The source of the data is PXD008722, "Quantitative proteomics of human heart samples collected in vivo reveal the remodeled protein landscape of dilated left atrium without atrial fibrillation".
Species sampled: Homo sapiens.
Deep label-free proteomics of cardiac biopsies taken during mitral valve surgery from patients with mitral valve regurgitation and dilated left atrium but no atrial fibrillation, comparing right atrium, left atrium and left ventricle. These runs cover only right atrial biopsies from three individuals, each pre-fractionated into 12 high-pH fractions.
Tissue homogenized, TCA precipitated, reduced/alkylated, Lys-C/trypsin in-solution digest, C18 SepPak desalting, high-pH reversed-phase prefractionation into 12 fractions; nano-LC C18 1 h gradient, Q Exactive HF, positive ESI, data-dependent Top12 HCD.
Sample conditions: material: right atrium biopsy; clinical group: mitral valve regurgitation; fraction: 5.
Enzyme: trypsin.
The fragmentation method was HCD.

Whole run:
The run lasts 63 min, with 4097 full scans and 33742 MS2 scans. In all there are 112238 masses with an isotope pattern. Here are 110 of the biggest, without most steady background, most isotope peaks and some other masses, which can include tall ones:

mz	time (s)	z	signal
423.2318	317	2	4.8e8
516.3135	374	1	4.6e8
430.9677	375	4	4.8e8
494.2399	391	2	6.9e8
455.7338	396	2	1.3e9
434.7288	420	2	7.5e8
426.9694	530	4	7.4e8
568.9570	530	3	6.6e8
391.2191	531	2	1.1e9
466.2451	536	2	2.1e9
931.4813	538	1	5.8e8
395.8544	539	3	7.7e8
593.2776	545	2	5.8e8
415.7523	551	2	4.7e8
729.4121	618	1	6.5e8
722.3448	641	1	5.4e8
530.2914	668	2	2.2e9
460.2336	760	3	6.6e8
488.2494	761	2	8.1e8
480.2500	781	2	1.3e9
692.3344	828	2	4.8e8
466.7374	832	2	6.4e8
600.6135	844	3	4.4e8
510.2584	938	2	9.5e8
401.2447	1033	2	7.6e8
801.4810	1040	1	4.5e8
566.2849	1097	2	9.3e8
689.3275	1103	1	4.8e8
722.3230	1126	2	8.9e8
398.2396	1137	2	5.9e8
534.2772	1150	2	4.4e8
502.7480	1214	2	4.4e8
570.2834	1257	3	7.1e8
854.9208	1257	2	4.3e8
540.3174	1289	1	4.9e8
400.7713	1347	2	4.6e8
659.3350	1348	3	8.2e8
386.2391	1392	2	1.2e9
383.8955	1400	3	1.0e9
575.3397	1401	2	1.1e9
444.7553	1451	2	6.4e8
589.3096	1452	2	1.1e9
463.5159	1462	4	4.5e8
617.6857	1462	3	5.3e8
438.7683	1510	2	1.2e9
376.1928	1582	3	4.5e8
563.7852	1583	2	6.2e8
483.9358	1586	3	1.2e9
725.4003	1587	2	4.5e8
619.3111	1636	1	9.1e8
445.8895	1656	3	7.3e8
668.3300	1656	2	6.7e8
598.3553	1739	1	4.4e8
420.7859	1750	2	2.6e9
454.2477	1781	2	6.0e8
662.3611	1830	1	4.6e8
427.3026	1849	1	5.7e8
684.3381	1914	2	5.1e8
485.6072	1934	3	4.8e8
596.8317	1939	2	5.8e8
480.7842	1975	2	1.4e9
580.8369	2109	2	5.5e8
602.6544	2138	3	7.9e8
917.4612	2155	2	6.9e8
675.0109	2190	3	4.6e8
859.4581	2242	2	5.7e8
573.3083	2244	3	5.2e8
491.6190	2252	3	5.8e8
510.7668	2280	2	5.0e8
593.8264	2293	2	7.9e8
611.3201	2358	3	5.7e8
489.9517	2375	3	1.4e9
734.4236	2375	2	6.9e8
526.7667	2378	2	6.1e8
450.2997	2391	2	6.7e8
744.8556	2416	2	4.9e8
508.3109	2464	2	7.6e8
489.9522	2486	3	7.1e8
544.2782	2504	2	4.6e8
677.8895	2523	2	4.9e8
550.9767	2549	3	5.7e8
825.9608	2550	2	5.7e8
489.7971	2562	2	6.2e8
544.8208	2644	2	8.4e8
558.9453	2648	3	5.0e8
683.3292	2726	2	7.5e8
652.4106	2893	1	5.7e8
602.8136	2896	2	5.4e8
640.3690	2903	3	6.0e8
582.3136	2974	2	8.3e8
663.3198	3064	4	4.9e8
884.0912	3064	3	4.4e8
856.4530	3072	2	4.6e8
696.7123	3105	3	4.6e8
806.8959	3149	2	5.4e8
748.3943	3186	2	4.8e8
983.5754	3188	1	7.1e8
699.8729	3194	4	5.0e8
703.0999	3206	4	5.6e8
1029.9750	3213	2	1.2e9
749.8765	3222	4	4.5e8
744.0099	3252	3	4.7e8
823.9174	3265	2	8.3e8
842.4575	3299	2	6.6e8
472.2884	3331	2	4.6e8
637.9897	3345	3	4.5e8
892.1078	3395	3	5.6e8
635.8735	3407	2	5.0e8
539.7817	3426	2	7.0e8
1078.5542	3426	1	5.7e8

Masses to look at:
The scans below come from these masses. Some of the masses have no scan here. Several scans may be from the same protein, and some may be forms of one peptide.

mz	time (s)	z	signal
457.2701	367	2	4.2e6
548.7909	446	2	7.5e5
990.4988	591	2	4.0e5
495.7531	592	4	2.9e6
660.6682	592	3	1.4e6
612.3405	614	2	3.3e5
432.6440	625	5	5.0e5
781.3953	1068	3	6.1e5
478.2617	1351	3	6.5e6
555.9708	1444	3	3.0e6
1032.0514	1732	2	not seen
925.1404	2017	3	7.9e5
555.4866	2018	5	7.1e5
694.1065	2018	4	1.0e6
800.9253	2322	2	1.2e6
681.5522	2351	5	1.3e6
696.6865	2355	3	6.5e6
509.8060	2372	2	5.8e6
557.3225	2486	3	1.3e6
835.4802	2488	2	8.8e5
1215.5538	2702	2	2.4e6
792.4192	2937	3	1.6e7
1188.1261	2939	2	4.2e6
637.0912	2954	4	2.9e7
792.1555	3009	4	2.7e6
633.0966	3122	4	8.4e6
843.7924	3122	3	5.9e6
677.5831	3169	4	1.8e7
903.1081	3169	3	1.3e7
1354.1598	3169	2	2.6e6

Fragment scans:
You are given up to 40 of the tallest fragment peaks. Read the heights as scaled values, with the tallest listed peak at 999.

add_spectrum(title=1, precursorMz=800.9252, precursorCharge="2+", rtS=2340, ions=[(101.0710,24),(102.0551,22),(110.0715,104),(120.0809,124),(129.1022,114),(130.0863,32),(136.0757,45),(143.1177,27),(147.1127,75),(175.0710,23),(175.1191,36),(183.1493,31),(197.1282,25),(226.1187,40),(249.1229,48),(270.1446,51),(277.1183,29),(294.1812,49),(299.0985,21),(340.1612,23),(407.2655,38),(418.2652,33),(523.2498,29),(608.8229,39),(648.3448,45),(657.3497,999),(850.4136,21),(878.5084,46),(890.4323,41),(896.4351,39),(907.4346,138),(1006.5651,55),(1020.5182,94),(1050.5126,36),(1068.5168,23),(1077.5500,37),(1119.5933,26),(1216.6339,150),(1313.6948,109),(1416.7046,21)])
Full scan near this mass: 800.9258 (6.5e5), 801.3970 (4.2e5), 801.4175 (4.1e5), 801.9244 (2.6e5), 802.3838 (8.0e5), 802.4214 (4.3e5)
Annotation: 147.1127 is y(1) +K, 418.2652 is y(4) +ATV, 850.4136 is y(8), 907.4346 is y(9) +G, 1020.5182 is y(10) +L, 1119.5933 is y(11) +V, 1216.6339 is y(12) +P, 608.8229 is y(12)(2+), 1313.6948 is y(13) +P, 657.3497 is y(13)(2+), 175.0710 is b(2) +SS, 129.1022 is y(1)-18, 130.0863 is y(1)-17, 648.3448 is y(13)-18(2+), 270.1446 is b(3)-18, 197.1282 is internal PV, 294.1812 is internal PPV, 407.2655 is internal LPPV, 102.0551 is imm(E)
Top candidate: SSLPPVLGTESDATVK
Estimated confidence: 99%
From: Myosin light chain kinase, smooth muscle (MYLK, Q15746)

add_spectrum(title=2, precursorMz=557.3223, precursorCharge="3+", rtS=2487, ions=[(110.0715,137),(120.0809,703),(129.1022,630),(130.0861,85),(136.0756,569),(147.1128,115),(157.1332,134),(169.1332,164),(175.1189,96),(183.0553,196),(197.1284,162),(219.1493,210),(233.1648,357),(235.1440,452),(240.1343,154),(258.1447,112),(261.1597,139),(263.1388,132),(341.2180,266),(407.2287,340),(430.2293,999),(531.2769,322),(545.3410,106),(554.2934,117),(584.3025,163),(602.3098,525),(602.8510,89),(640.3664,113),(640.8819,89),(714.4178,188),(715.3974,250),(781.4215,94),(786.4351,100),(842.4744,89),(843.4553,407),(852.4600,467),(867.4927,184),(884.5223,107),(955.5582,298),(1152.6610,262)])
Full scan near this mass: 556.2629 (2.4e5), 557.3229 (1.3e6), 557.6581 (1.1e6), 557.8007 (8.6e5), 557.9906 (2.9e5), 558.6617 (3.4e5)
Annotation: 147.1128 is y(1) +K, 430.2293 is y(4) +PGE, 531.2769 is y(5) +T, 602.3098 is y(6) +A, 715.3974 is y(7) +L, 786.4351 is y(8) +A, 843.4553 is y(9) +G, 1152.6610 is y(12) +PVL, 640.8819 is y(13)(2+) +K, 261.1597 is b(2) +IF, 714.4178 is b(6), 884.5223 is b(8) +LG, 955.5582 is b(9) +A, 129.1022 is y(1)-18, 130.0861 is y(1)-17, 258.1447 is y(2)-18, 584.3025 is y(6)-18, 867.4927 is b(8)-17, 233.1648 is a(2), 169.1332 is internal PV-28, 197.1284 is internal PV, 341.2180 is internal VLGA, 120.0809 is imm(F)
Top candidate: IFEKPVLGALATPGEK
Estimated confidence: 99%
From: Transforming acidic coiled-coil-containing protein 2 (TACC2, O95359)

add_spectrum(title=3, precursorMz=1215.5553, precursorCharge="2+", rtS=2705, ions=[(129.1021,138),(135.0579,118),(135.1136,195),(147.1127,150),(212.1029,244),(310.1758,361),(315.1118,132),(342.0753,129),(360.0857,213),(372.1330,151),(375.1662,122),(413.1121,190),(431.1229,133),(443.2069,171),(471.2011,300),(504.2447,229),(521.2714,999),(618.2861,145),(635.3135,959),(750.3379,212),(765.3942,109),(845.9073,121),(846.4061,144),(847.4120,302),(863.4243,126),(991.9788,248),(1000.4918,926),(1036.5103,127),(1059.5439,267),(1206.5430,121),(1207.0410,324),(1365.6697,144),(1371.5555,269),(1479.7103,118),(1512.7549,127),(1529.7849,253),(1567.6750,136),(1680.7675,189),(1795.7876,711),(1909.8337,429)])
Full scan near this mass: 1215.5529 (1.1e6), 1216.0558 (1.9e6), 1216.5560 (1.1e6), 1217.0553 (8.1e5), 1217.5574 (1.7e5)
Annotation: 147.1127 is y(1) +K, 310.1758 is y(2) +Y, 521.2714 is y(4) +PN, 635.3135 is y(5) +N, 750.3379 is y(6) +D, 863.4243 is y(7) +I, 1059.5439 is y(9) +PV, 1529.7849 is y(12) +WQR, 765.3942 is y(12)(2+), 1000.4918 is y(17)(2+), 360.0857 is b(3) +C[Pyro-carbamidomethyl]ES, 431.1229 is b(4) +A, 1371.5555 is b(12), 1567.6750 is b(14) +PV, 1680.7675 is b(15) +I, 1795.7876 is b(16) +D, 1909.8337 is b(17) +N, 129.1021 is y(1)-18, 504.2447 is y(4)-17, 618.2861 is y(5)-17, 846.4061 is y(7)-17, 1512.7549 is y(12)-17, 991.9788 is y(17)-17(2+), 342.0753 is b(3)-18, 413.1121 is b(4)-18, 1206.5430 is precursor-18(2+), 1207.0410 is precursor-17(2+), 212.1029 is internal NP, 315.1118 is internal PGC[Carbamidomethyl], 372.1330 is internal PGC[Carbamidomethyl]G, 375.1662 is internal PNY, 471.2011 is internal PGC[Carbamidomethyl]GV
Top candidate: C[Pyro-carbamidomethyl]ESAPGC[Carbamidomethyl]GVWQRPVIDNPNYK
Estimated confidence: 70%
From: Calnexin (CANX, P27824), if the peptide is right

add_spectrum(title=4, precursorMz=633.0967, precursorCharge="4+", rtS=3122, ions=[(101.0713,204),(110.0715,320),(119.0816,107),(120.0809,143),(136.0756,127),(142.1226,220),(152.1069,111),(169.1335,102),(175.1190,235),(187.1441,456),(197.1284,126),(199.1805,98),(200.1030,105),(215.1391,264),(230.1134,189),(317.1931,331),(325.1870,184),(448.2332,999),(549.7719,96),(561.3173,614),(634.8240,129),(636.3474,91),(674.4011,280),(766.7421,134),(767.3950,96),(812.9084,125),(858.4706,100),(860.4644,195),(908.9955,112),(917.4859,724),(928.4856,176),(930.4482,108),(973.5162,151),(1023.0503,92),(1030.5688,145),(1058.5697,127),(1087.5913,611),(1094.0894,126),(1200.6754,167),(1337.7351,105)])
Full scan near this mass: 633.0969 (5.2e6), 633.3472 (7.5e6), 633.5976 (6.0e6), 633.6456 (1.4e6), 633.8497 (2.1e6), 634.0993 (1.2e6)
Annotation: 175.1190 is y(1) +R, 317.1931 is y(3) +AA, 448.2332 is y(4) +M, 561.3173 is y(5) +I, 674.4011 is y(6) +L, 860.4644 is y(8) +GE, 917.4859 is y(9) +G, 1030.5688 is y(10) +I, 1087.5913 is y(11) +G, 1200.6754 is y(12) +L, 1337.7351 is y(13) +H, 858.4706 is y(16)(2+) +HLQ, 908.9955 is y(17)(2+) +T, 973.5162 is y(18)(2+) +E, 1023.0503 is y(19)(2+) +V, 1058.5697 is y(20)(2+) +A, 1094.0894 is y(21)(2+) +A, 215.1391 is b(2) +LT, 928.4856 is b(18)(2+), 197.1284 is b(2)-18, 325.1870 is b(3)-18, 187.1441 is a(2), 200.1030 is internal QA, 230.1134 is internal TQ, 101.0713 is imm(Q), 110.0715 is imm(H)
Top candidate: LTQAAVETHLQHLGIGGELIMAAR
Estimated confidence: 99%
From: Atypical kinase COQ8A, mitochondrial (COQ8A, Q8NI60)

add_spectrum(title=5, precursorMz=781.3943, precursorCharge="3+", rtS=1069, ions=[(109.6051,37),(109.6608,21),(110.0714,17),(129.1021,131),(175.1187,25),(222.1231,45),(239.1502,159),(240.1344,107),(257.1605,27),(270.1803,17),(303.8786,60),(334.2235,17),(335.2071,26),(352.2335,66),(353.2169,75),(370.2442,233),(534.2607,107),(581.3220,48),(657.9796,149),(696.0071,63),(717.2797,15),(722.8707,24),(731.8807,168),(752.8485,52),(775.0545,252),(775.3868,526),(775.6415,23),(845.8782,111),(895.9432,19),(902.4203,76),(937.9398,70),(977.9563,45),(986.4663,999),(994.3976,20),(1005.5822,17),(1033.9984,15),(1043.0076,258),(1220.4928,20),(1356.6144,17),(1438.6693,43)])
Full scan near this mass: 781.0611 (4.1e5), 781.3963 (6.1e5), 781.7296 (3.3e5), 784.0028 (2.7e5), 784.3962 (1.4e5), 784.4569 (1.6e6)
Annotation: 175.1187 is y(1) +R, 534.2607 is y(5), 994.3976 is y(10), 1220.4928 is y(12) +PE, 752.8485 is y(14)(2+) +KR, 845.8782 is y(16)(2+) +GE, 902.4203 is y(17)(2+) +L, 937.9398 is y(18)(2+) +A, 986.4663 is y(19)(2+) +P, 657.9796 is y(19)(3+), 1043.0076 is y(20)(2+) +L, 257.1605 is b(2) +QK, 370.2442 is b(3) +L, 977.9563 is y(19)-17(2+), 1033.9984 is y(20)-18(2+), 239.1502 is b(2)-18, 240.1344 is b(2)-17, 352.2335 is b(3)-18, 353.2169 is b(3)-17, 895.9432 is b(17)-17(2+), 775.0545 is precursor-18(3+), 775.3868 is precursor-17(3+)
Top candidate: QKLPALGEKRPEGAC[Carbamidomethyl]GDGQSSR with an M+1 precursor
Estimated confidence: 90%
From: Transforming acidic coiled-coil-containing protein 2 (TACC2, O95359)

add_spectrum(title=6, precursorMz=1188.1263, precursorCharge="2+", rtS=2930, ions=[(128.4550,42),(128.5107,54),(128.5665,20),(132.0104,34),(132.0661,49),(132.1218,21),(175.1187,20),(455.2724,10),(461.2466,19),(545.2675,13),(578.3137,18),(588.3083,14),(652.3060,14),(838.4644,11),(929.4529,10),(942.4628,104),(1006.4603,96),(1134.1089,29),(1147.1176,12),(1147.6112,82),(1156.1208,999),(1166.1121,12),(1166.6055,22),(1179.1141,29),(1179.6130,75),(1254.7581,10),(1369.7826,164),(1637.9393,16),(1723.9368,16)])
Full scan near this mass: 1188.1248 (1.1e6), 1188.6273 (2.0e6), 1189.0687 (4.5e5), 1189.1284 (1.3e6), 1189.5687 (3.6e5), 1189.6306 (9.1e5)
Annotation: 175.1187 is y(1) +R, 652.3060 is y(5), 1006.4603 is y(9), 455.2724 is b(4), 1254.7581 is b(11), 1369.7826 is b(12) +D, 1723.9368 is b(16), 588.3083 is y(5)-64, 942.4628 is y(9)-64, 1156.1208 is precursor-64(2+), 1179.1141 is precursor-18(2+), 1179.6130 is precursor-17(2+)
Top candidate: RIGQPTLLLYVDAGPETM[Oxidation]TQR
Estimated confidence: 90%
From: Adenylate kinase isoenzyme 1 (AK1, P00568)

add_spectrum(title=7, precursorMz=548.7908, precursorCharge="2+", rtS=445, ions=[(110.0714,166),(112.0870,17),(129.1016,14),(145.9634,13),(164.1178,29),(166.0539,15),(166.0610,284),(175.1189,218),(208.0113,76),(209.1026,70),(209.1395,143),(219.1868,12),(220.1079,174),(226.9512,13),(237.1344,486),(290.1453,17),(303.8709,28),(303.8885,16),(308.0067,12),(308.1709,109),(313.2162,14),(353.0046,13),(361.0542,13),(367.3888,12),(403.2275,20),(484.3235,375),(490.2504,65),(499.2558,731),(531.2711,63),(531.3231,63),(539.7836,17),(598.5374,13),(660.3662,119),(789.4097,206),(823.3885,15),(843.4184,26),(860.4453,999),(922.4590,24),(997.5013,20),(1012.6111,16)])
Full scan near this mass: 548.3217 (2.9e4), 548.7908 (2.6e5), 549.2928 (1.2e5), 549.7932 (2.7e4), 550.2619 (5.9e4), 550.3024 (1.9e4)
Annotation: 175.1189 is y(1) +R, 290.1453 is y(2) +D, 403.2275 is y(3) +L, 531.3231 is y(4) +K, 660.3662 is y(5) +E, 789.4097 is y(6) +E, 860.4453 is y(7) +A, 997.5013 is y(8) +H, 499.2558 is y(8)(2+), 237.1344 is b(2) +VH, 308.1709 is b(3) +A, 922.4590 is b(8), 843.4184 is y(7)-17, 490.2504 is y(8)-18(2+), 209.1395 is a(2), 539.7836 is precursor-18(2+), 209.1026 is internal HA, 110.0714 is imm(H), 112.0870 is imm(R-17)
Top candidate: VHAEEKLDR
Estimated confidence: 99%
From: Transforming acidic coiled-coil-containing protein 2 (TACC2, O95359)

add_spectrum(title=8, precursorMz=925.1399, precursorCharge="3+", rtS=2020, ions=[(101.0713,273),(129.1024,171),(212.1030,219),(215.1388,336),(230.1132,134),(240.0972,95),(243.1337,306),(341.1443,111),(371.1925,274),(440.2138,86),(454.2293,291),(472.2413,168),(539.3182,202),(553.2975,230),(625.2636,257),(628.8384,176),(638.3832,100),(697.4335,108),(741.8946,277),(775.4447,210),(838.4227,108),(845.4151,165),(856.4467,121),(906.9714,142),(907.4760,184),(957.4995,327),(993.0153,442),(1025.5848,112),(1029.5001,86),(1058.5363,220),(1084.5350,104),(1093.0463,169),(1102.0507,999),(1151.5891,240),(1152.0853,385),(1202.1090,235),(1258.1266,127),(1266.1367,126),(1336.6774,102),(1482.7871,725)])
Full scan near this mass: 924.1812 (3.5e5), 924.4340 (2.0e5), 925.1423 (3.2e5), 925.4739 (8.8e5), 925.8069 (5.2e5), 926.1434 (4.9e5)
Annotation: 539.3182 is y(4), 638.3832 is y(5) +V, 775.4447 is y(6) +H, 1025.5848 is y(8) +HL, 1482.7871 is y(12), 741.8946 is y(12)(2+), 856.4467 is y(14)(2+) +TQ, 906.9714 is y(15)(2+) +T, 957.4995 is y(16)(2+) +T, 993.0153 is y(17)(2+) +A, 1058.5363 is y(18)(2+) +M, 1102.0507 is y(19)(2+) +S, 1151.5891 is y(20)(2+) +V, 1202.1090 is y(21)(2+) +T, 1266.1367 is y(22)(2+) +Q, 243.1337 is b(2) +LE, 371.1925 is b(3) +Q, 472.2413 is b(4) +T, 129.1024 is y(1)-18, 1093.0463 is y(19)-18(2+), 454.2293 is b(4)-18, 553.2975 is b(5)-18, 215.1388 is a(2), 212.1030 is internal QT-18, 230.1132 is internal QT, 101.0713 is imm(Q), 907.4760 is y(15)(2+) isotope, 1152.0853 is y(20)(2+) isotope
Top candidate: LEQTVSMATTTQPMTQHLHVTYKK
Estimated confidence: 99%
From: Peroxynitrite isomerase THAP4 (THAP4, Q8WY91)

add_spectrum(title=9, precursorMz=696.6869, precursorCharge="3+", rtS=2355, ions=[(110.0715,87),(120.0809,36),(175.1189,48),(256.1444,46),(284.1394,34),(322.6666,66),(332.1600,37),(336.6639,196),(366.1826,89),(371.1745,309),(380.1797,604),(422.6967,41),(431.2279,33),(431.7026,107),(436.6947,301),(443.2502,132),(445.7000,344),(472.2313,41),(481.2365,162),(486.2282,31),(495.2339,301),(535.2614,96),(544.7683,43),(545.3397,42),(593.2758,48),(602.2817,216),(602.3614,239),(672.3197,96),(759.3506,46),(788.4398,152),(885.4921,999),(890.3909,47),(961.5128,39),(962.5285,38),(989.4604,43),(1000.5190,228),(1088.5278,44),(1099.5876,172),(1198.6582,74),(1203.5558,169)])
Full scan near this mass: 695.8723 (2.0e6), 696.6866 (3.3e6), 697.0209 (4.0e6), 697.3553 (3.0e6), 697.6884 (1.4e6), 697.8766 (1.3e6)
Annotation: 175.1189 is y(1) +R, 545.3397 is y(5), 602.3614 is y(6) +G, 788.4398 is y(7) +W, 885.4921 is y(8) +P, 443.2502 is y(8)(2+), 1000.5190 is y(9) +D, 1099.5876 is y(10) +V, 1198.6582 is y(11) +V, 535.2614 is b(5), 672.3197 is b(6) +H, 336.6639 is b(6)(2+), 759.3506 is b(7) +S, 380.1797 is b(7)(2+), 890.3909 is b(8) +M, 445.7000 is b(8)(2+), 989.4604 is b(9) +V, 495.2339 is b(9)(2+), 1088.5278 is b(10) +V, 544.7683 is b(10)(2+), 1203.5558 is b(11) +D, 602.2817 is b(11)(2+), 371.1745 is b(7)-18(2+), 436.6947 is b(8)-18(2+), 486.2282 is b(9)-18(2+), 593.2758 is b(11)-18(2+), 256.1444 is internal PW-28, 284.1394 is internal PW, 110.0715 is imm(H)
Top candidate: RASYGHSMVVDPWGTVVAR
Estimated confidence: 99%
From: Deaminated glutathione amidase (NIT1, Q86X76)

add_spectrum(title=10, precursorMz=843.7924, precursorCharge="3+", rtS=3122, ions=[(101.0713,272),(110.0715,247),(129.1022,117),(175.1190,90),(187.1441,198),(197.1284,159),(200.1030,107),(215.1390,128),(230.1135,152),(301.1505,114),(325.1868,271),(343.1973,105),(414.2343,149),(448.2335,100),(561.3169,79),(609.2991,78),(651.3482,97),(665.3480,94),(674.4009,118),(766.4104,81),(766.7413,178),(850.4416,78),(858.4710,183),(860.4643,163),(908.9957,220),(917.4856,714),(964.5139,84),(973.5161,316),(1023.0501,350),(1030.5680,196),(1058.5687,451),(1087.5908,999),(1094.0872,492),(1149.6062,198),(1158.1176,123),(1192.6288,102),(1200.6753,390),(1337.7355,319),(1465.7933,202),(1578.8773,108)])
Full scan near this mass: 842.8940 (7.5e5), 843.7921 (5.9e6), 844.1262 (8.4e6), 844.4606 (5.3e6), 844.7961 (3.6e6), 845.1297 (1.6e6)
The same neutral mass as scan 4, in a different charge state and at about the same time. Shared peaks include that scan's y(12), y(13), y(16)(2+), y(17)(2+), y(18)(2+), y(19)(2+), y(20)(2+) and y(21)(2+).
Annotation: 175.1190 is y(1) +R, 448.2335 is y(4) +MAA, 561.3169 is y(5) +I, 674.4009 is y(6) +L, 860.4643 is y(8) +GE, 917.4856 is y(9) +G, 1030.5680 is y(10) +I, 1087.5908 is y(11) +G, 1200.6753 is y(12) +L, 1337.7355 is y(13) +H, 1465.7933 is y(14) +Q, 1578.8773 is y(15) +L, 858.4710 is y(16)(2+) +H, 908.9957 is y(17)(2+) +T, 973.5161 is y(18)(2+) +E, 1023.0501 is y(19)(2+) +V, 1058.5687 is y(20)(2+) +A, 1094.0872 is y(21)(2+) +A, 1158.1176 is y(22)(2+) +Q, 215.1390 is b(2) +LT, 343.1973 is b(3) +Q, 414.2343 is b(4) +A, 1192.6288 is b(11), 665.3480 is b(12)(2+) +H, 964.5139 is y(18)-18(2+), 1149.6062 is y(22)-17(2+), 197.1284 is b(2)-18, 325.1868 is b(3)-18, 187.1441 is a(2), 200.1030 is internal QA, 230.1135 is internal TQ, 301.1505 is internal TQA, 101.0713 is imm(Q), 110.0715 is imm(H)
Top candidate: LTQAAVETHLQHLGIGGELIMAAR
Estimated confidence: 99%
From: Atypical kinase COQ8A, mitochondrial (COQ8A, Q8NI60)

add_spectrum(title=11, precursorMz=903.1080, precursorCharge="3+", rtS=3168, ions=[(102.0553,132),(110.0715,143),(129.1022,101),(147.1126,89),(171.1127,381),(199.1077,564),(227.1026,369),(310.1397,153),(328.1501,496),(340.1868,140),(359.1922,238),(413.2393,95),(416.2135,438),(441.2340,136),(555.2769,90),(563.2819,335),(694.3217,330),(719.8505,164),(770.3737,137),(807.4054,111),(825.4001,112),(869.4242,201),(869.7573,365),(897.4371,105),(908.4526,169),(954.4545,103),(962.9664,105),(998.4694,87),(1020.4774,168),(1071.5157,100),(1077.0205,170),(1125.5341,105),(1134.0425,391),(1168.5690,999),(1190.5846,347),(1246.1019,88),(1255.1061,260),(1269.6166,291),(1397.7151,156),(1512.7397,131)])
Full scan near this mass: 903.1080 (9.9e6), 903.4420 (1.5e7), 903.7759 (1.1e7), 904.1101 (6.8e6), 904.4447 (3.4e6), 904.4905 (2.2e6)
Annotation: 147.1126 is y(1) +K, 359.1922 is y(3) +PD, 416.2135 is y(4) +G, 563.2819 is y(5) +F, 694.3217 is y(6) +M, 807.4054 is y(7) +I, 908.4526 is y(8) +T, 1071.5157 is y(9) +Y, 1168.5690 is y(10) +P, 1269.6166 is y(11) +T, 1397.7151 is y(12) +K, 1512.7397 is y(13) +D, 825.4001 is y(14)(2+) +H, 962.9664 is y(16)(2+) +QF, 1020.4774 is y(17)(2+) +D, 1077.0205 is y(18)(2+) +L, 1134.0425 is y(19)(2+) +N, 1190.5846 is y(20)(2+) +L, 1255.1061 is y(21)(2+) +E, 869.4242 is y(22)(3+) +P, 199.1077 is b(2) +TP, 328.1501 is b(3) +E, 441.2340 is b(4) +L, 555.2769 is b(5) +N, 719.8505 is b(12)(2+), 770.3737 is b(13)(2+) +T, 129.1022 is y(1)-18, 954.4545 is y(16)-17(2+), 1125.5341 is y(19)-17(2+), 1246.1019 is y(21)-18(2+), 310.1397 is b(3)-18, 171.1127 is a(2), 413.2393 is a(4), 897.4371 is precursor-17(3+), 227.1026 is internal PE, 340.1868 is internal PEL, 102.0553 is imm(E), 110.0715 is imm(H), 869.7573 is y(22)(3+) isotope
Top candidate: TPELNLDQFHDKTPYTIMFGPDK
Estimated confidence: 99%
From: Calnexin (CANX, P27824)

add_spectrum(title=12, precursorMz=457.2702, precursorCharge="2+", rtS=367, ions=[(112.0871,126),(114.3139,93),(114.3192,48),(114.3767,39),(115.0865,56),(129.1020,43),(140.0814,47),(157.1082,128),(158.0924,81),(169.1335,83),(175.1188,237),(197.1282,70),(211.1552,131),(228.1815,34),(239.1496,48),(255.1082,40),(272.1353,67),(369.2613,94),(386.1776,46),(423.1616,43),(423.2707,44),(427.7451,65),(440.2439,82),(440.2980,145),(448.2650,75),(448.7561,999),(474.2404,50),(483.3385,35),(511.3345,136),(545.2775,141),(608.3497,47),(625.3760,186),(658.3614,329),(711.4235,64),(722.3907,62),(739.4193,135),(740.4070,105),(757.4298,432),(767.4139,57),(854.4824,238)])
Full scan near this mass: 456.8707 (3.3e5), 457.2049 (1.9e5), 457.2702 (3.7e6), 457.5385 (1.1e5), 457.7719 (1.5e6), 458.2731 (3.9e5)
Annotation: 175.1188 is y(1) +R, 474.2404 is y(4) +ANN, 545.2775 is y(5) +A, 658.3614 is y(6) +I, 757.4298 is y(7) +V, 369.2613 is b(3) +RVI, 440.2980 is b(4) +A, 511.3345 is b(5) +A, 625.3760 is b(6) +N, 739.4193 is b(7) +N, 157.1082 is y(1)-18, 158.0924 is y(1)-17, 272.1353 is y(2)-17, 386.1776 is y(3)-17, 740.4070 is y(7)-17, 239.1496 is b(2)-17, 423.2707 is b(4)-17, 608.3497 is b(6)-17, 722.3907 is b(7)-17, 228.1815 is a(2), 483.3385 is a(5), 711.4235 is a(7), 448.2650 is precursor-18(2+), 448.7561 is precursor-17(2+), 112.0871 is imm(R-17)
Top candidate: RVIAANNR
Estimated confidence: 99%
From: Inositol monophosphatase 1 (IMPA1, P29218)

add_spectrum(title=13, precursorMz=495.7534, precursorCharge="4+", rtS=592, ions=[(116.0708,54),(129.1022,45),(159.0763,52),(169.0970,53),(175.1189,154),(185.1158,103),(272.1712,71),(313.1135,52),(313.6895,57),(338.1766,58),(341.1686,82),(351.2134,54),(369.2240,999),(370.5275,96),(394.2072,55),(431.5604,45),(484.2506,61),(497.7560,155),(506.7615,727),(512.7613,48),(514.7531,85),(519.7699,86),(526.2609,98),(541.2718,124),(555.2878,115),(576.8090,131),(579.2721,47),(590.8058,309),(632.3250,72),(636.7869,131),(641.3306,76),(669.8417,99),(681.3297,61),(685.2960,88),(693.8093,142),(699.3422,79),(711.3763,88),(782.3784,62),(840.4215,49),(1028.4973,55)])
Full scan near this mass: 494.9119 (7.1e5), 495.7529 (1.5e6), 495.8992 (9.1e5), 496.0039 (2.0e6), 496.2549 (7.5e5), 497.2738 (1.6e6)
Annotation: 175.1189 is y(1) +R, 272.1712 is y(2) +P, 369.2240 is y(3) +P, 185.1158 is y(3)(2+), 484.2506 is y(4) +D, 541.2718 is y(5) +G, 699.3422 is y(7) +GT, 506.7615 is b(8)(2+), 338.1766 is b(8)(3+), 555.2878 is b(9)(2+) +P, 370.5275 is b(9)(3+), 590.8058 is b(10)(2+) +A, 394.2072 is b(10)(3+), 641.3306 is b(11)(2+) +T, 669.8417 is b(12)(2+) +G, 351.2134 is y(3)-18, 681.3297 is y(7)-18, 341.1686 is y(7)-18(2+), 782.3784 is y(8)-18, 497.7560 is b(8)-18(2+), 632.3250 is b(11)-18(2+), 159.0763 is internal TG, 169.0970 is internal PA
Top candidate: TRRPKEEDPATGTGDPPR
Estimated confidence: 99%
From: Ubiquitin carboxyl-terminal hydrolase 5 (USP5, P45974)

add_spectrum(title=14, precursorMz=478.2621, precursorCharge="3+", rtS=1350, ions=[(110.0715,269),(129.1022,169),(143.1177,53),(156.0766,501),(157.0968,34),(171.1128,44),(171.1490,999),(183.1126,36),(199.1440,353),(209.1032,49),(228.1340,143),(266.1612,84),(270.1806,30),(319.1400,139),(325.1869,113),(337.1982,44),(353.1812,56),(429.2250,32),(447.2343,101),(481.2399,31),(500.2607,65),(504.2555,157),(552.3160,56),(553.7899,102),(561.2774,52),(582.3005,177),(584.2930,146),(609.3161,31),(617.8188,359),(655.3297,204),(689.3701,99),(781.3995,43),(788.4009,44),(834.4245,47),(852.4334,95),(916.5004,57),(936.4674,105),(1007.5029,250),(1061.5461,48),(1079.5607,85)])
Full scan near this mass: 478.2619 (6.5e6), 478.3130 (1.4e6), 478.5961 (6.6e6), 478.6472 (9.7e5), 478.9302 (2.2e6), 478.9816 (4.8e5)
Annotation: 156.0766 is y(1) +H, 319.1400 is y(2) +Y, 447.2343 is y(3) +K, 584.2930 is y(4) +H, 655.3297 is y(5) +A, 936.4674 is y(8) +N[Ammonia-loss]AL, 1007.5029 is y(9) +A, 504.2555 is y(9)(2+), 553.7899 is y(10)(2+) +V, 582.3005 is y(11)(2+) +G, 617.8188 is y(12)(2+) +A, 199.1440 is b(2) +VV, 270.1806 is b(3) +A, 429.2250 is y(3)-18, 171.1490 is a(2), 129.1022 is internal GV-28, 143.1177 is internal VA-28, 157.0968 is internal GV, 171.1128 is internal VA, 209.1032 is internal AH, 228.1340 is internal VAG, 266.1612 is internal HK, 337.1982 is internal AHK, 353.1812 is internal AN[Ammonia-loss]AL, 500.2607 is internal AHKY, 110.0715 is imm(H)
Top candidate: VVAGVAN[Ammonia-loss]ALAHKYH
Estimated confidence: 70%
From: Hemoglobin subunit beta (HBB, P68871) (or a close relative), if the peptide is right

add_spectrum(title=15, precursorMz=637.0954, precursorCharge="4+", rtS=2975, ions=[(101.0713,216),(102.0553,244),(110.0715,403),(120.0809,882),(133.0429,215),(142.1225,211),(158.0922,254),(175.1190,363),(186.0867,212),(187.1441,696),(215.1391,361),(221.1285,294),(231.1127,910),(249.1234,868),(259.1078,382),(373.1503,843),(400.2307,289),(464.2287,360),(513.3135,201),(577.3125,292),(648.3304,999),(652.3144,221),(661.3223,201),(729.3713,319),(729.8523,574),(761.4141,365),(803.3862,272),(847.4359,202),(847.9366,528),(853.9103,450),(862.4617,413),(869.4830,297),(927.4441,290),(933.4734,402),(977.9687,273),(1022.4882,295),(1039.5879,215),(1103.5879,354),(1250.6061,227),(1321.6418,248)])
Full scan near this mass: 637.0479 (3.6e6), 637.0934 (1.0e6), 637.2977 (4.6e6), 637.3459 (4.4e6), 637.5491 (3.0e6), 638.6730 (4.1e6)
Relative to scan 4, the neutral mass is about 15.99 Da heavier. Recurring here: scan 4's b(2) and y(1). Moved by the same mass: that scan's y(4) to 464.2287, y(5) to 577.3125, y(9) to 933.4734, y(11) to 1103.5879.
Annotation: 175.1190 is y(1) +R, 464.2287 is y(4) +M[Oxidation]AA, 577.3125 is y(5) +I, 933.4734 is y(9), 1103.5879 is y(11) +GI, 215.1391 is b(2) +LT, 158.0922 is y(1)-17, 400.2307 is y(4)-64, 513.3135 is y(5)-64, 869.4830 is y(9)-64, 1039.5879 is y(11)-64, 187.1441 is a(2), 101.0713 is imm(Q), 102.0553 is imm(E), 110.0715 is imm(H)
Top candidate: LTQAAVETHLQHLGIGGELIM[Oxidation]AAR
Estimated confidence: 90%
From: Atypical kinase COQ8A, mitochondrial (COQ8A, Q8NI60)

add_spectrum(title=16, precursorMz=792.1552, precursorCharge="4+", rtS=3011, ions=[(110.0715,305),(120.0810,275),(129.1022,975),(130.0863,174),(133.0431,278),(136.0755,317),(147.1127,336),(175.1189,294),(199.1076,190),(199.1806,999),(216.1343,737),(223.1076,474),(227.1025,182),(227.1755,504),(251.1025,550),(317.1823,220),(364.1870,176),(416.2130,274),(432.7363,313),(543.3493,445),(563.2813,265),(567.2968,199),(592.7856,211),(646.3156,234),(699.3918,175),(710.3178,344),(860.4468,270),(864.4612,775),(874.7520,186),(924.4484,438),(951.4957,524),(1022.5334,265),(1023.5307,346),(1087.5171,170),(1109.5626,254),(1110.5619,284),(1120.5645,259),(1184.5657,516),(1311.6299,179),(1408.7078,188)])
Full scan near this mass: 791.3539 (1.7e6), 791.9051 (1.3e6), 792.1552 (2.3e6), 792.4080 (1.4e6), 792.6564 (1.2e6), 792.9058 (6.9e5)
Annotation: 147.1127 is y(1) +K, 416.2130 is y(4) +GPD, 563.2813 is y(5) +F, 710.3178 is y(6) +M[Oxidation], 924.4484 is y(8) +TI, 1087.5171 is y(9) +Y, 1184.5657 is y(10) +P, 592.7856 is y(10)(2+), 1311.6299 is y(22)(2+), 874.7520 is y(22)(3+), 227.1755 is b(2) +LL, 543.3493 is b(5) +SKT, 129.1022 is y(1)-18, 130.0863 is y(1)-17, 646.3156 is y(6)-64, 860.4468 is y(8)-64, 1120.5645 is y(10)-64, 199.1806 is a(2), 199.1076 is internal TP, 216.1343 is internal SK, 227.1025 is internal PE, 317.1823 is internal SKT, 110.0715 is imm(H), 120.0810 is imm(F), 136.0755 is imm(Y)
Top candidate: LLSKTPELNLDQFHDKTPYTIM[Oxidation]FGPDK with an M+1 precursor
Estimated confidence: 90%
From: Calnexin (CANX, P27824)

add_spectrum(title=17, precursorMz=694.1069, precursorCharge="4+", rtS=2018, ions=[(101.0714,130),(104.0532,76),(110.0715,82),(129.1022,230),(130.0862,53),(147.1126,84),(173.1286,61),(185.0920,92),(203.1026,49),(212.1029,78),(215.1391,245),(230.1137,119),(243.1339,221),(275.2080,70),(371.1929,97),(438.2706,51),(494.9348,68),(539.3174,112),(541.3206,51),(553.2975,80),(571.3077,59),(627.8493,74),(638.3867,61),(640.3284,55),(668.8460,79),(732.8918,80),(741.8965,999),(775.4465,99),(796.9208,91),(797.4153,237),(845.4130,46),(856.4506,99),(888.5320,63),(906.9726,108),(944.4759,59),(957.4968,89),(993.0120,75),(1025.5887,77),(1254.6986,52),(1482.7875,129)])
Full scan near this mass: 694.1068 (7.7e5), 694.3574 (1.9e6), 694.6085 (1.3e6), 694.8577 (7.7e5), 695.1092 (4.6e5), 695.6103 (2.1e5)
Same neutral mass as scan 8, at another charge and at about the same time. Shared peaks include that scan's y(6), y(8), y(12), y(12)(2+), y(14)(2+), y(15)(2+), y(16)(2+) and y(17)(2+).
Annotation: 147.1126 is y(1) +K, 275.2080 is y(2) +K, 438.2706 is y(3) +Y, 539.3174 is y(4) +T, 638.3867 is y(5) +V, 775.4465 is y(6) +H, 888.5320 is y(7) +L, 1025.5887 is y(8) +H, 1254.6986 is y(10) +TQ, 627.8493 is y(10)(2+), 1482.7875 is y(12) +PM, 741.8965 is y(12)(2+), 494.9348 is y(12)(3+), 856.4506 is y(14)(2+) +TQ, 906.9726 is y(15)(2+) +T, 957.4968 is y(16)(2+) +T, 993.0120 is y(17)(2+) +A, 243.1339 is b(2) +LE, 371.1929 is b(3) +Q, 571.3077 is b(5) +TV, 129.1022 is y(1)-18, 130.0862 is y(1)-17, 732.8918 is y(12)-18(2+), 796.9208 is y(13)-18(2+), 797.4153 is y(13)-17(2+), 553.2975 is b(5)-18, 640.3284 is b(6)-18, 215.1391 is a(2), 185.0920 is internal TT-18, 203.1026 is internal TT, 212.1029 is internal QT-18, 230.1137 is internal QT, 101.0714 is imm(Q), 104.0532 is imm(M), 110.0715 is imm(H)
Top candidate: LEQTVSMATTTQPMTQHLHVTYKK
Estimated confidence: 99%
From: Peroxynitrite isomerase THAP4 (THAP4, Q8WY91)

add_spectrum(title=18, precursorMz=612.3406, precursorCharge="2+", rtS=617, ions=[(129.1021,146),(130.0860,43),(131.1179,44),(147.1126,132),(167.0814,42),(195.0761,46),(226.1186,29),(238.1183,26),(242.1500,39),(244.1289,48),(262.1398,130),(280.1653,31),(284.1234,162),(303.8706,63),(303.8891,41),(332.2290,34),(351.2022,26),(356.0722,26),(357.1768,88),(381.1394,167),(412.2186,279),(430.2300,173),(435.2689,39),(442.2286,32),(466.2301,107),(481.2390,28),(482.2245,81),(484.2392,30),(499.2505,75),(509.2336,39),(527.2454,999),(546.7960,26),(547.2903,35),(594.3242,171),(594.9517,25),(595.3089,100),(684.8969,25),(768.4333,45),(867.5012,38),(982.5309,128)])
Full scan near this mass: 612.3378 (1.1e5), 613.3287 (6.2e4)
Annotation: 147.1126 is y(1) +K, 332.2290 is y(3) +GK, 768.4333 is y(7), 867.5012 is y(8) +V, 982.5309 is y(9) +D, 242.1500 is b(2) +LQ, 357.1768 is b(3) +D, 129.1021 is y(1)-18, 130.0860 is y(1)-17, 546.7960 is y(10)-18(2+), 547.2903 is y(10)-17(2+), 466.2301 is b(9)-18(2+)
Top candidate: LQDVHVAEGKK
Estimated confidence: 99%
From: Myosin light chain kinase, smooth muscle (MYLK, Q15746)

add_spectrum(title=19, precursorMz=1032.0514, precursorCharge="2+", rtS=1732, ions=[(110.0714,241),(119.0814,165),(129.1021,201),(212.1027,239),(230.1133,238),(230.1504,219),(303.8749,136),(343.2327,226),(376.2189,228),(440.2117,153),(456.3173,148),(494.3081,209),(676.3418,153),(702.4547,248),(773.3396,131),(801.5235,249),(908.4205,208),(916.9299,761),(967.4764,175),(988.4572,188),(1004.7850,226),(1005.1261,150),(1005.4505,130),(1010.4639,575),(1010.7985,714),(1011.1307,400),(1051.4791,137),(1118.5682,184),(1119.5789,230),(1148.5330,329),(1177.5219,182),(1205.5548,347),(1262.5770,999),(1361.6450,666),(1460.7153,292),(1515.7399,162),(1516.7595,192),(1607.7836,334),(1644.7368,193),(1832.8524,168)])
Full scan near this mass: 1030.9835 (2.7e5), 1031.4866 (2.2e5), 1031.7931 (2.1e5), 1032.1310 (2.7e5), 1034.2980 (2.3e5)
Annotation: 1051.4791 is y(10), 1148.5330 is y(11) +P, 1205.5548 is y(12) +G, 1262.5770 is y(13) +G, 1361.6450 is y(14) +V, 1460.7153 is y(15) +V, 1607.7836 is y(16) +F, 230.1504 is b(2) +TK, 343.2327 is b(3) +I, 456.3173 is b(4) +I, 702.4547 is b(6) +FV, 801.5235 is b(7) +V, 129.1021 is y(1)-18, 212.1027 is internal GGP
Top candidate: TKIIFVVGGPGSGKGTQC[Carbamidomethyl]EK
Estimated confidence: 90%
From: Adenylate kinase isoenzyme 1 (AK1, P00568)

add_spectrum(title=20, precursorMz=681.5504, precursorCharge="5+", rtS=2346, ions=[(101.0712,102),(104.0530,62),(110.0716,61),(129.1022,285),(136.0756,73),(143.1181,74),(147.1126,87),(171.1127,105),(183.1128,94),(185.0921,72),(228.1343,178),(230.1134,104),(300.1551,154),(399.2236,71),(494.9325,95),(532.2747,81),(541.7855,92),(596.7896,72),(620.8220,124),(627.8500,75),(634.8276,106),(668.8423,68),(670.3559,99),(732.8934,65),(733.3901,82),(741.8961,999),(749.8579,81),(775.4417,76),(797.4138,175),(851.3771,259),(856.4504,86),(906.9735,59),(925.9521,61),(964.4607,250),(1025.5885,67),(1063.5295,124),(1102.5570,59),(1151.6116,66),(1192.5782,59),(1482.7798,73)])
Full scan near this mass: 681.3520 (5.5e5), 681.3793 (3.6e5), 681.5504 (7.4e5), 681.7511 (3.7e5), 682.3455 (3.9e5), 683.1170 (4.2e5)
Annotation: 147.1126 is y(1) +K, 775.4417 is y(6), 1025.5885 is y(8) +HL, 627.8500 is y(10)(2+) +TQ, 1482.7798 is y(12) +PM, 741.8961 is y(12)(2+), 494.9325 is y(12)(3+), 856.4504 is y(14)(2+) +TQ, 906.9735 is y(15)(2+) +T, 228.1343 is b(2) +LN, 129.1022 is y(1)-18, 732.8934 is y(12)-18(2+), 733.3901 is y(12)-17(2+), 797.4138 is y(13)-17(2+), 634.8276 is b(12)-18(2+), 230.1134 is internal QT, 101.0712 is imm(Q), 104.0530 is imm(M), 110.0716 is imm(H), 136.0756 is imm(Y)
Top candidate: LNSEGKLEQTVSMATTTQPMTQHLHVTYKK with an M+2 precursor
Estimated confidence: 90%
From: Peroxynitrite isomerase THAP4 (THAP4, Q8WY91)

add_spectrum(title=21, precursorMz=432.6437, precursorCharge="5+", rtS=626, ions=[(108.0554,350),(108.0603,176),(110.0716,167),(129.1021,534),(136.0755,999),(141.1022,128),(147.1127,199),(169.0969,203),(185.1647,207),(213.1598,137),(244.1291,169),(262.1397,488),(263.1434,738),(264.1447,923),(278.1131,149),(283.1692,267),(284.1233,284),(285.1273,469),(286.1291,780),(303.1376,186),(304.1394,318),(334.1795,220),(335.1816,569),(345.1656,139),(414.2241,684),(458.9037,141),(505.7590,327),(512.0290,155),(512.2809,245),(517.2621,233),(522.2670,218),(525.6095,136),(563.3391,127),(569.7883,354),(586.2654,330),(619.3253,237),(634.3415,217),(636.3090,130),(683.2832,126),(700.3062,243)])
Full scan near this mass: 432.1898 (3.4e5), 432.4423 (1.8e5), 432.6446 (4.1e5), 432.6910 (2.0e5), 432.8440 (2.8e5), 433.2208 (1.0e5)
Annotation: 283.1692 is y(4)(2+), 505.7590 is y(9)(2+), 569.7883 is y(10)(2+) +Q, 619.3253 is y(11)(2+) +V, 458.9037 is y(12)(3+) +H, 525.6095 is y(14)(3+) +VT, 110.0716 is imm(H)
Top candidate: IKDKVVTHVQSGTAEHRPR with an M+1 precursor
Estimated confidence: 90%
From: Protein TANC1 (TANC1, Q9C0D5)

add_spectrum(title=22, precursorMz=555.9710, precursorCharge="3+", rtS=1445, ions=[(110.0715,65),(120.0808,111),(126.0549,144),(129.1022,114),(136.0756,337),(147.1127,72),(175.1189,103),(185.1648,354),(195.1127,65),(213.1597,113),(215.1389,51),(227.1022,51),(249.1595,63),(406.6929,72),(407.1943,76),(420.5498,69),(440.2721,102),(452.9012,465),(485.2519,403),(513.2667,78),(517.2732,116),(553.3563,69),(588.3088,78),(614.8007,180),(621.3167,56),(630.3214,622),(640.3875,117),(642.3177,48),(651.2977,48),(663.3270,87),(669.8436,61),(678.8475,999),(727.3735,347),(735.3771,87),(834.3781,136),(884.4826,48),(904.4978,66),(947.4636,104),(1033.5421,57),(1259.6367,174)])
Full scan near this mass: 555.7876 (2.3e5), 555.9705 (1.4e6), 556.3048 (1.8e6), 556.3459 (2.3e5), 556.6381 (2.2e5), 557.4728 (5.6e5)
Annotation: 147.1127 is y(1) +K, 440.2721 is y(3) +HR, 553.3563 is y(4) +L, 640.3875 is y(5) +S, 904.4978 is y(7) +TY, 1033.5421 is y(8) +E, 517.2732 is y(8)(2+), 1259.6367 is y(10) +PE, 630.3214 is y(10)(2+), 678.8475 is y(11)(2+) +P, 452.9012 is y(11)(3+), 727.3735 is y(12)(2+) +P, 485.2519 is y(12)(3+), 213.1597 is b(2) +LV, 129.1022 is y(1)-18, 621.3167 is y(10)-18(2+), 669.8436 is y(11)-18(2+), 185.1648 is a(2), 195.1127 is internal PP, 227.1022 is internal PE, 651.2977 is internal PPPEET, 110.0715 is imm(H), 136.0756 is imm(Y)
Top candidate: LVPPPEETYSLHRK
Estimated confidence: 99%
From: Atypical kinase COQ8A, mitochondrial (COQ8A, Q8NI60)

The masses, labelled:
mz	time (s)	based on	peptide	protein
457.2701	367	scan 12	RVIAANNR	IMPA1
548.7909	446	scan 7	VHAEEKLDR	TACC2
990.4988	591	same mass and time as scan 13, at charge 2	TRRPKEEDPATGTGDPPR	USP5
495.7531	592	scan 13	TRRPKEEDPATGTGDPPR	USP5
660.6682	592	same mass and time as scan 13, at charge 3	TRRPKEEDPATGTGDPPR	USP5
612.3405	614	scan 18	LQDVHVAEGKK	MYLK
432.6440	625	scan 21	IKDKVVTHVQSGTAEHRPR with an M+1 precursor	TANC1
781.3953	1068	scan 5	QKLPALGEKRPEGAC[Carbamidomethyl]GDGQSSR with an M+1 precursor	TACC2
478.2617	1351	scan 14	VVAGVAN[Ammonia-loss]ALAHKYH (uncertain)	HBB (or a close relative), if the peptide is right
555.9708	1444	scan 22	LVPPPEETYSLHRK	COQ8A
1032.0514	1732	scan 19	TKIIFVVGGPGSGKGTQC[Carbamidomethyl]EK	AK1
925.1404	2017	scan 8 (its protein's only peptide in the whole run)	LEQTVSMATTTQPMTQHLHVTYKK	THAP4 (rests on one peptide)
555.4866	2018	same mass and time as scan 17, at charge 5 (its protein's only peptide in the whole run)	LEQTVSMATTTQPMTQHLHVTYKK	THAP4 (rests on one peptide)
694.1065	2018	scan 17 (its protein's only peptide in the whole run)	LEQTVSMATTTQPMTQHLHVTYKK	THAP4 (rests on one peptide)
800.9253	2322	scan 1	SSLPPVLGTESDATVK	MYLK
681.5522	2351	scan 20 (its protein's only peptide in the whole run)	LNSEGKLEQTVSMATTTQPMTQHLHVTYKK with an M+2 precursor	THAP4 (rests on one peptide)
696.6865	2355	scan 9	RASYGHSMVVDPWGTVVAR	NIT1
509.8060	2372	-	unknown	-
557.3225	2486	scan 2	IFEKPVLGALATPGEK	TACC2
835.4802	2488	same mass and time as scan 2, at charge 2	IFEKPVLGALATPGEK	TACC2
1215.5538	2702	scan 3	C[Pyro-carbamidomethyl]ESAPGC[Carbamidomethyl]GVWQRPVIDNPNYK (uncertain)	CANX, if the peptide is right
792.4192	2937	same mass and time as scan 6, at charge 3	RIGQPTLLLYVDAGPETM[Oxidation]TQR	AK1
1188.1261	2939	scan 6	RIGQPTLLLYVDAGPETM[Oxidation]TQR	AK1
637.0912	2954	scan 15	LTQAAVETHLQHLGIGGELIM[Oxidation]AAR	COQ8A
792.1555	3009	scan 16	LLSKTPELNLDQFHDKTPYTIM[Oxidation]FGPDK with an M+1 precursor	CANX
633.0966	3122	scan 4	LTQAAVETHLQHLGIGGELIMAAR	COQ8A
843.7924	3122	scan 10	LTQAAVETHLQHLGIGGELIMAAR	COQ8A
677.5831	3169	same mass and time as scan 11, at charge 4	TPELNLDQFHDKTPYTIMFGPDK	CANX
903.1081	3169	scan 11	TPELNLDQFHDKTPYTIMFGPDK	CANX
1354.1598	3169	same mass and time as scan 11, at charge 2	TPELNLDQFHDKTPYTIMFGPDK	CANX

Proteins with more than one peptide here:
- Scans 1 and 18: 2 peptides of Myosin light chain kinase, smooth muscle (MYLK, Q15746). These scans cover residues 1104-1114 and 1208-1223 of its 1914 residues.
- Scans 2, 5 and 7: 3 peptides of Transforming acidic coiled-coil-containing protein 2 (TACC2, O95359). These scans cover residues 939-960, 1415-1430 and 2879-2887 of its 2948 residues.
- Scans 4, 10, 15 and 22: 2 peptides of Atypical kinase COQ8A, mitochondrial (COQ8A, Q8NI60). These scans cover residues 18-41 and 599-612 of its 647 residues.
- Scans 6 and 19: 2 peptides of Adenylate kinase isoenzyme 1 (AK1, P00568). These scans cover residues 8-27 and 108-128 of its 194 residues.
- Scans 8, 17 and 20: 2 peptides of Peroxynitrite isomerase THAP4 (THAP4, Q8WY91). These scans cover residues 545-574 of its 577 residues.
- Scans 11 and 16: 2 peptides of Calnexin (CANX, P27824). These scans cover residues 167-193 of its 592 residues. Scan 3 may belong here too.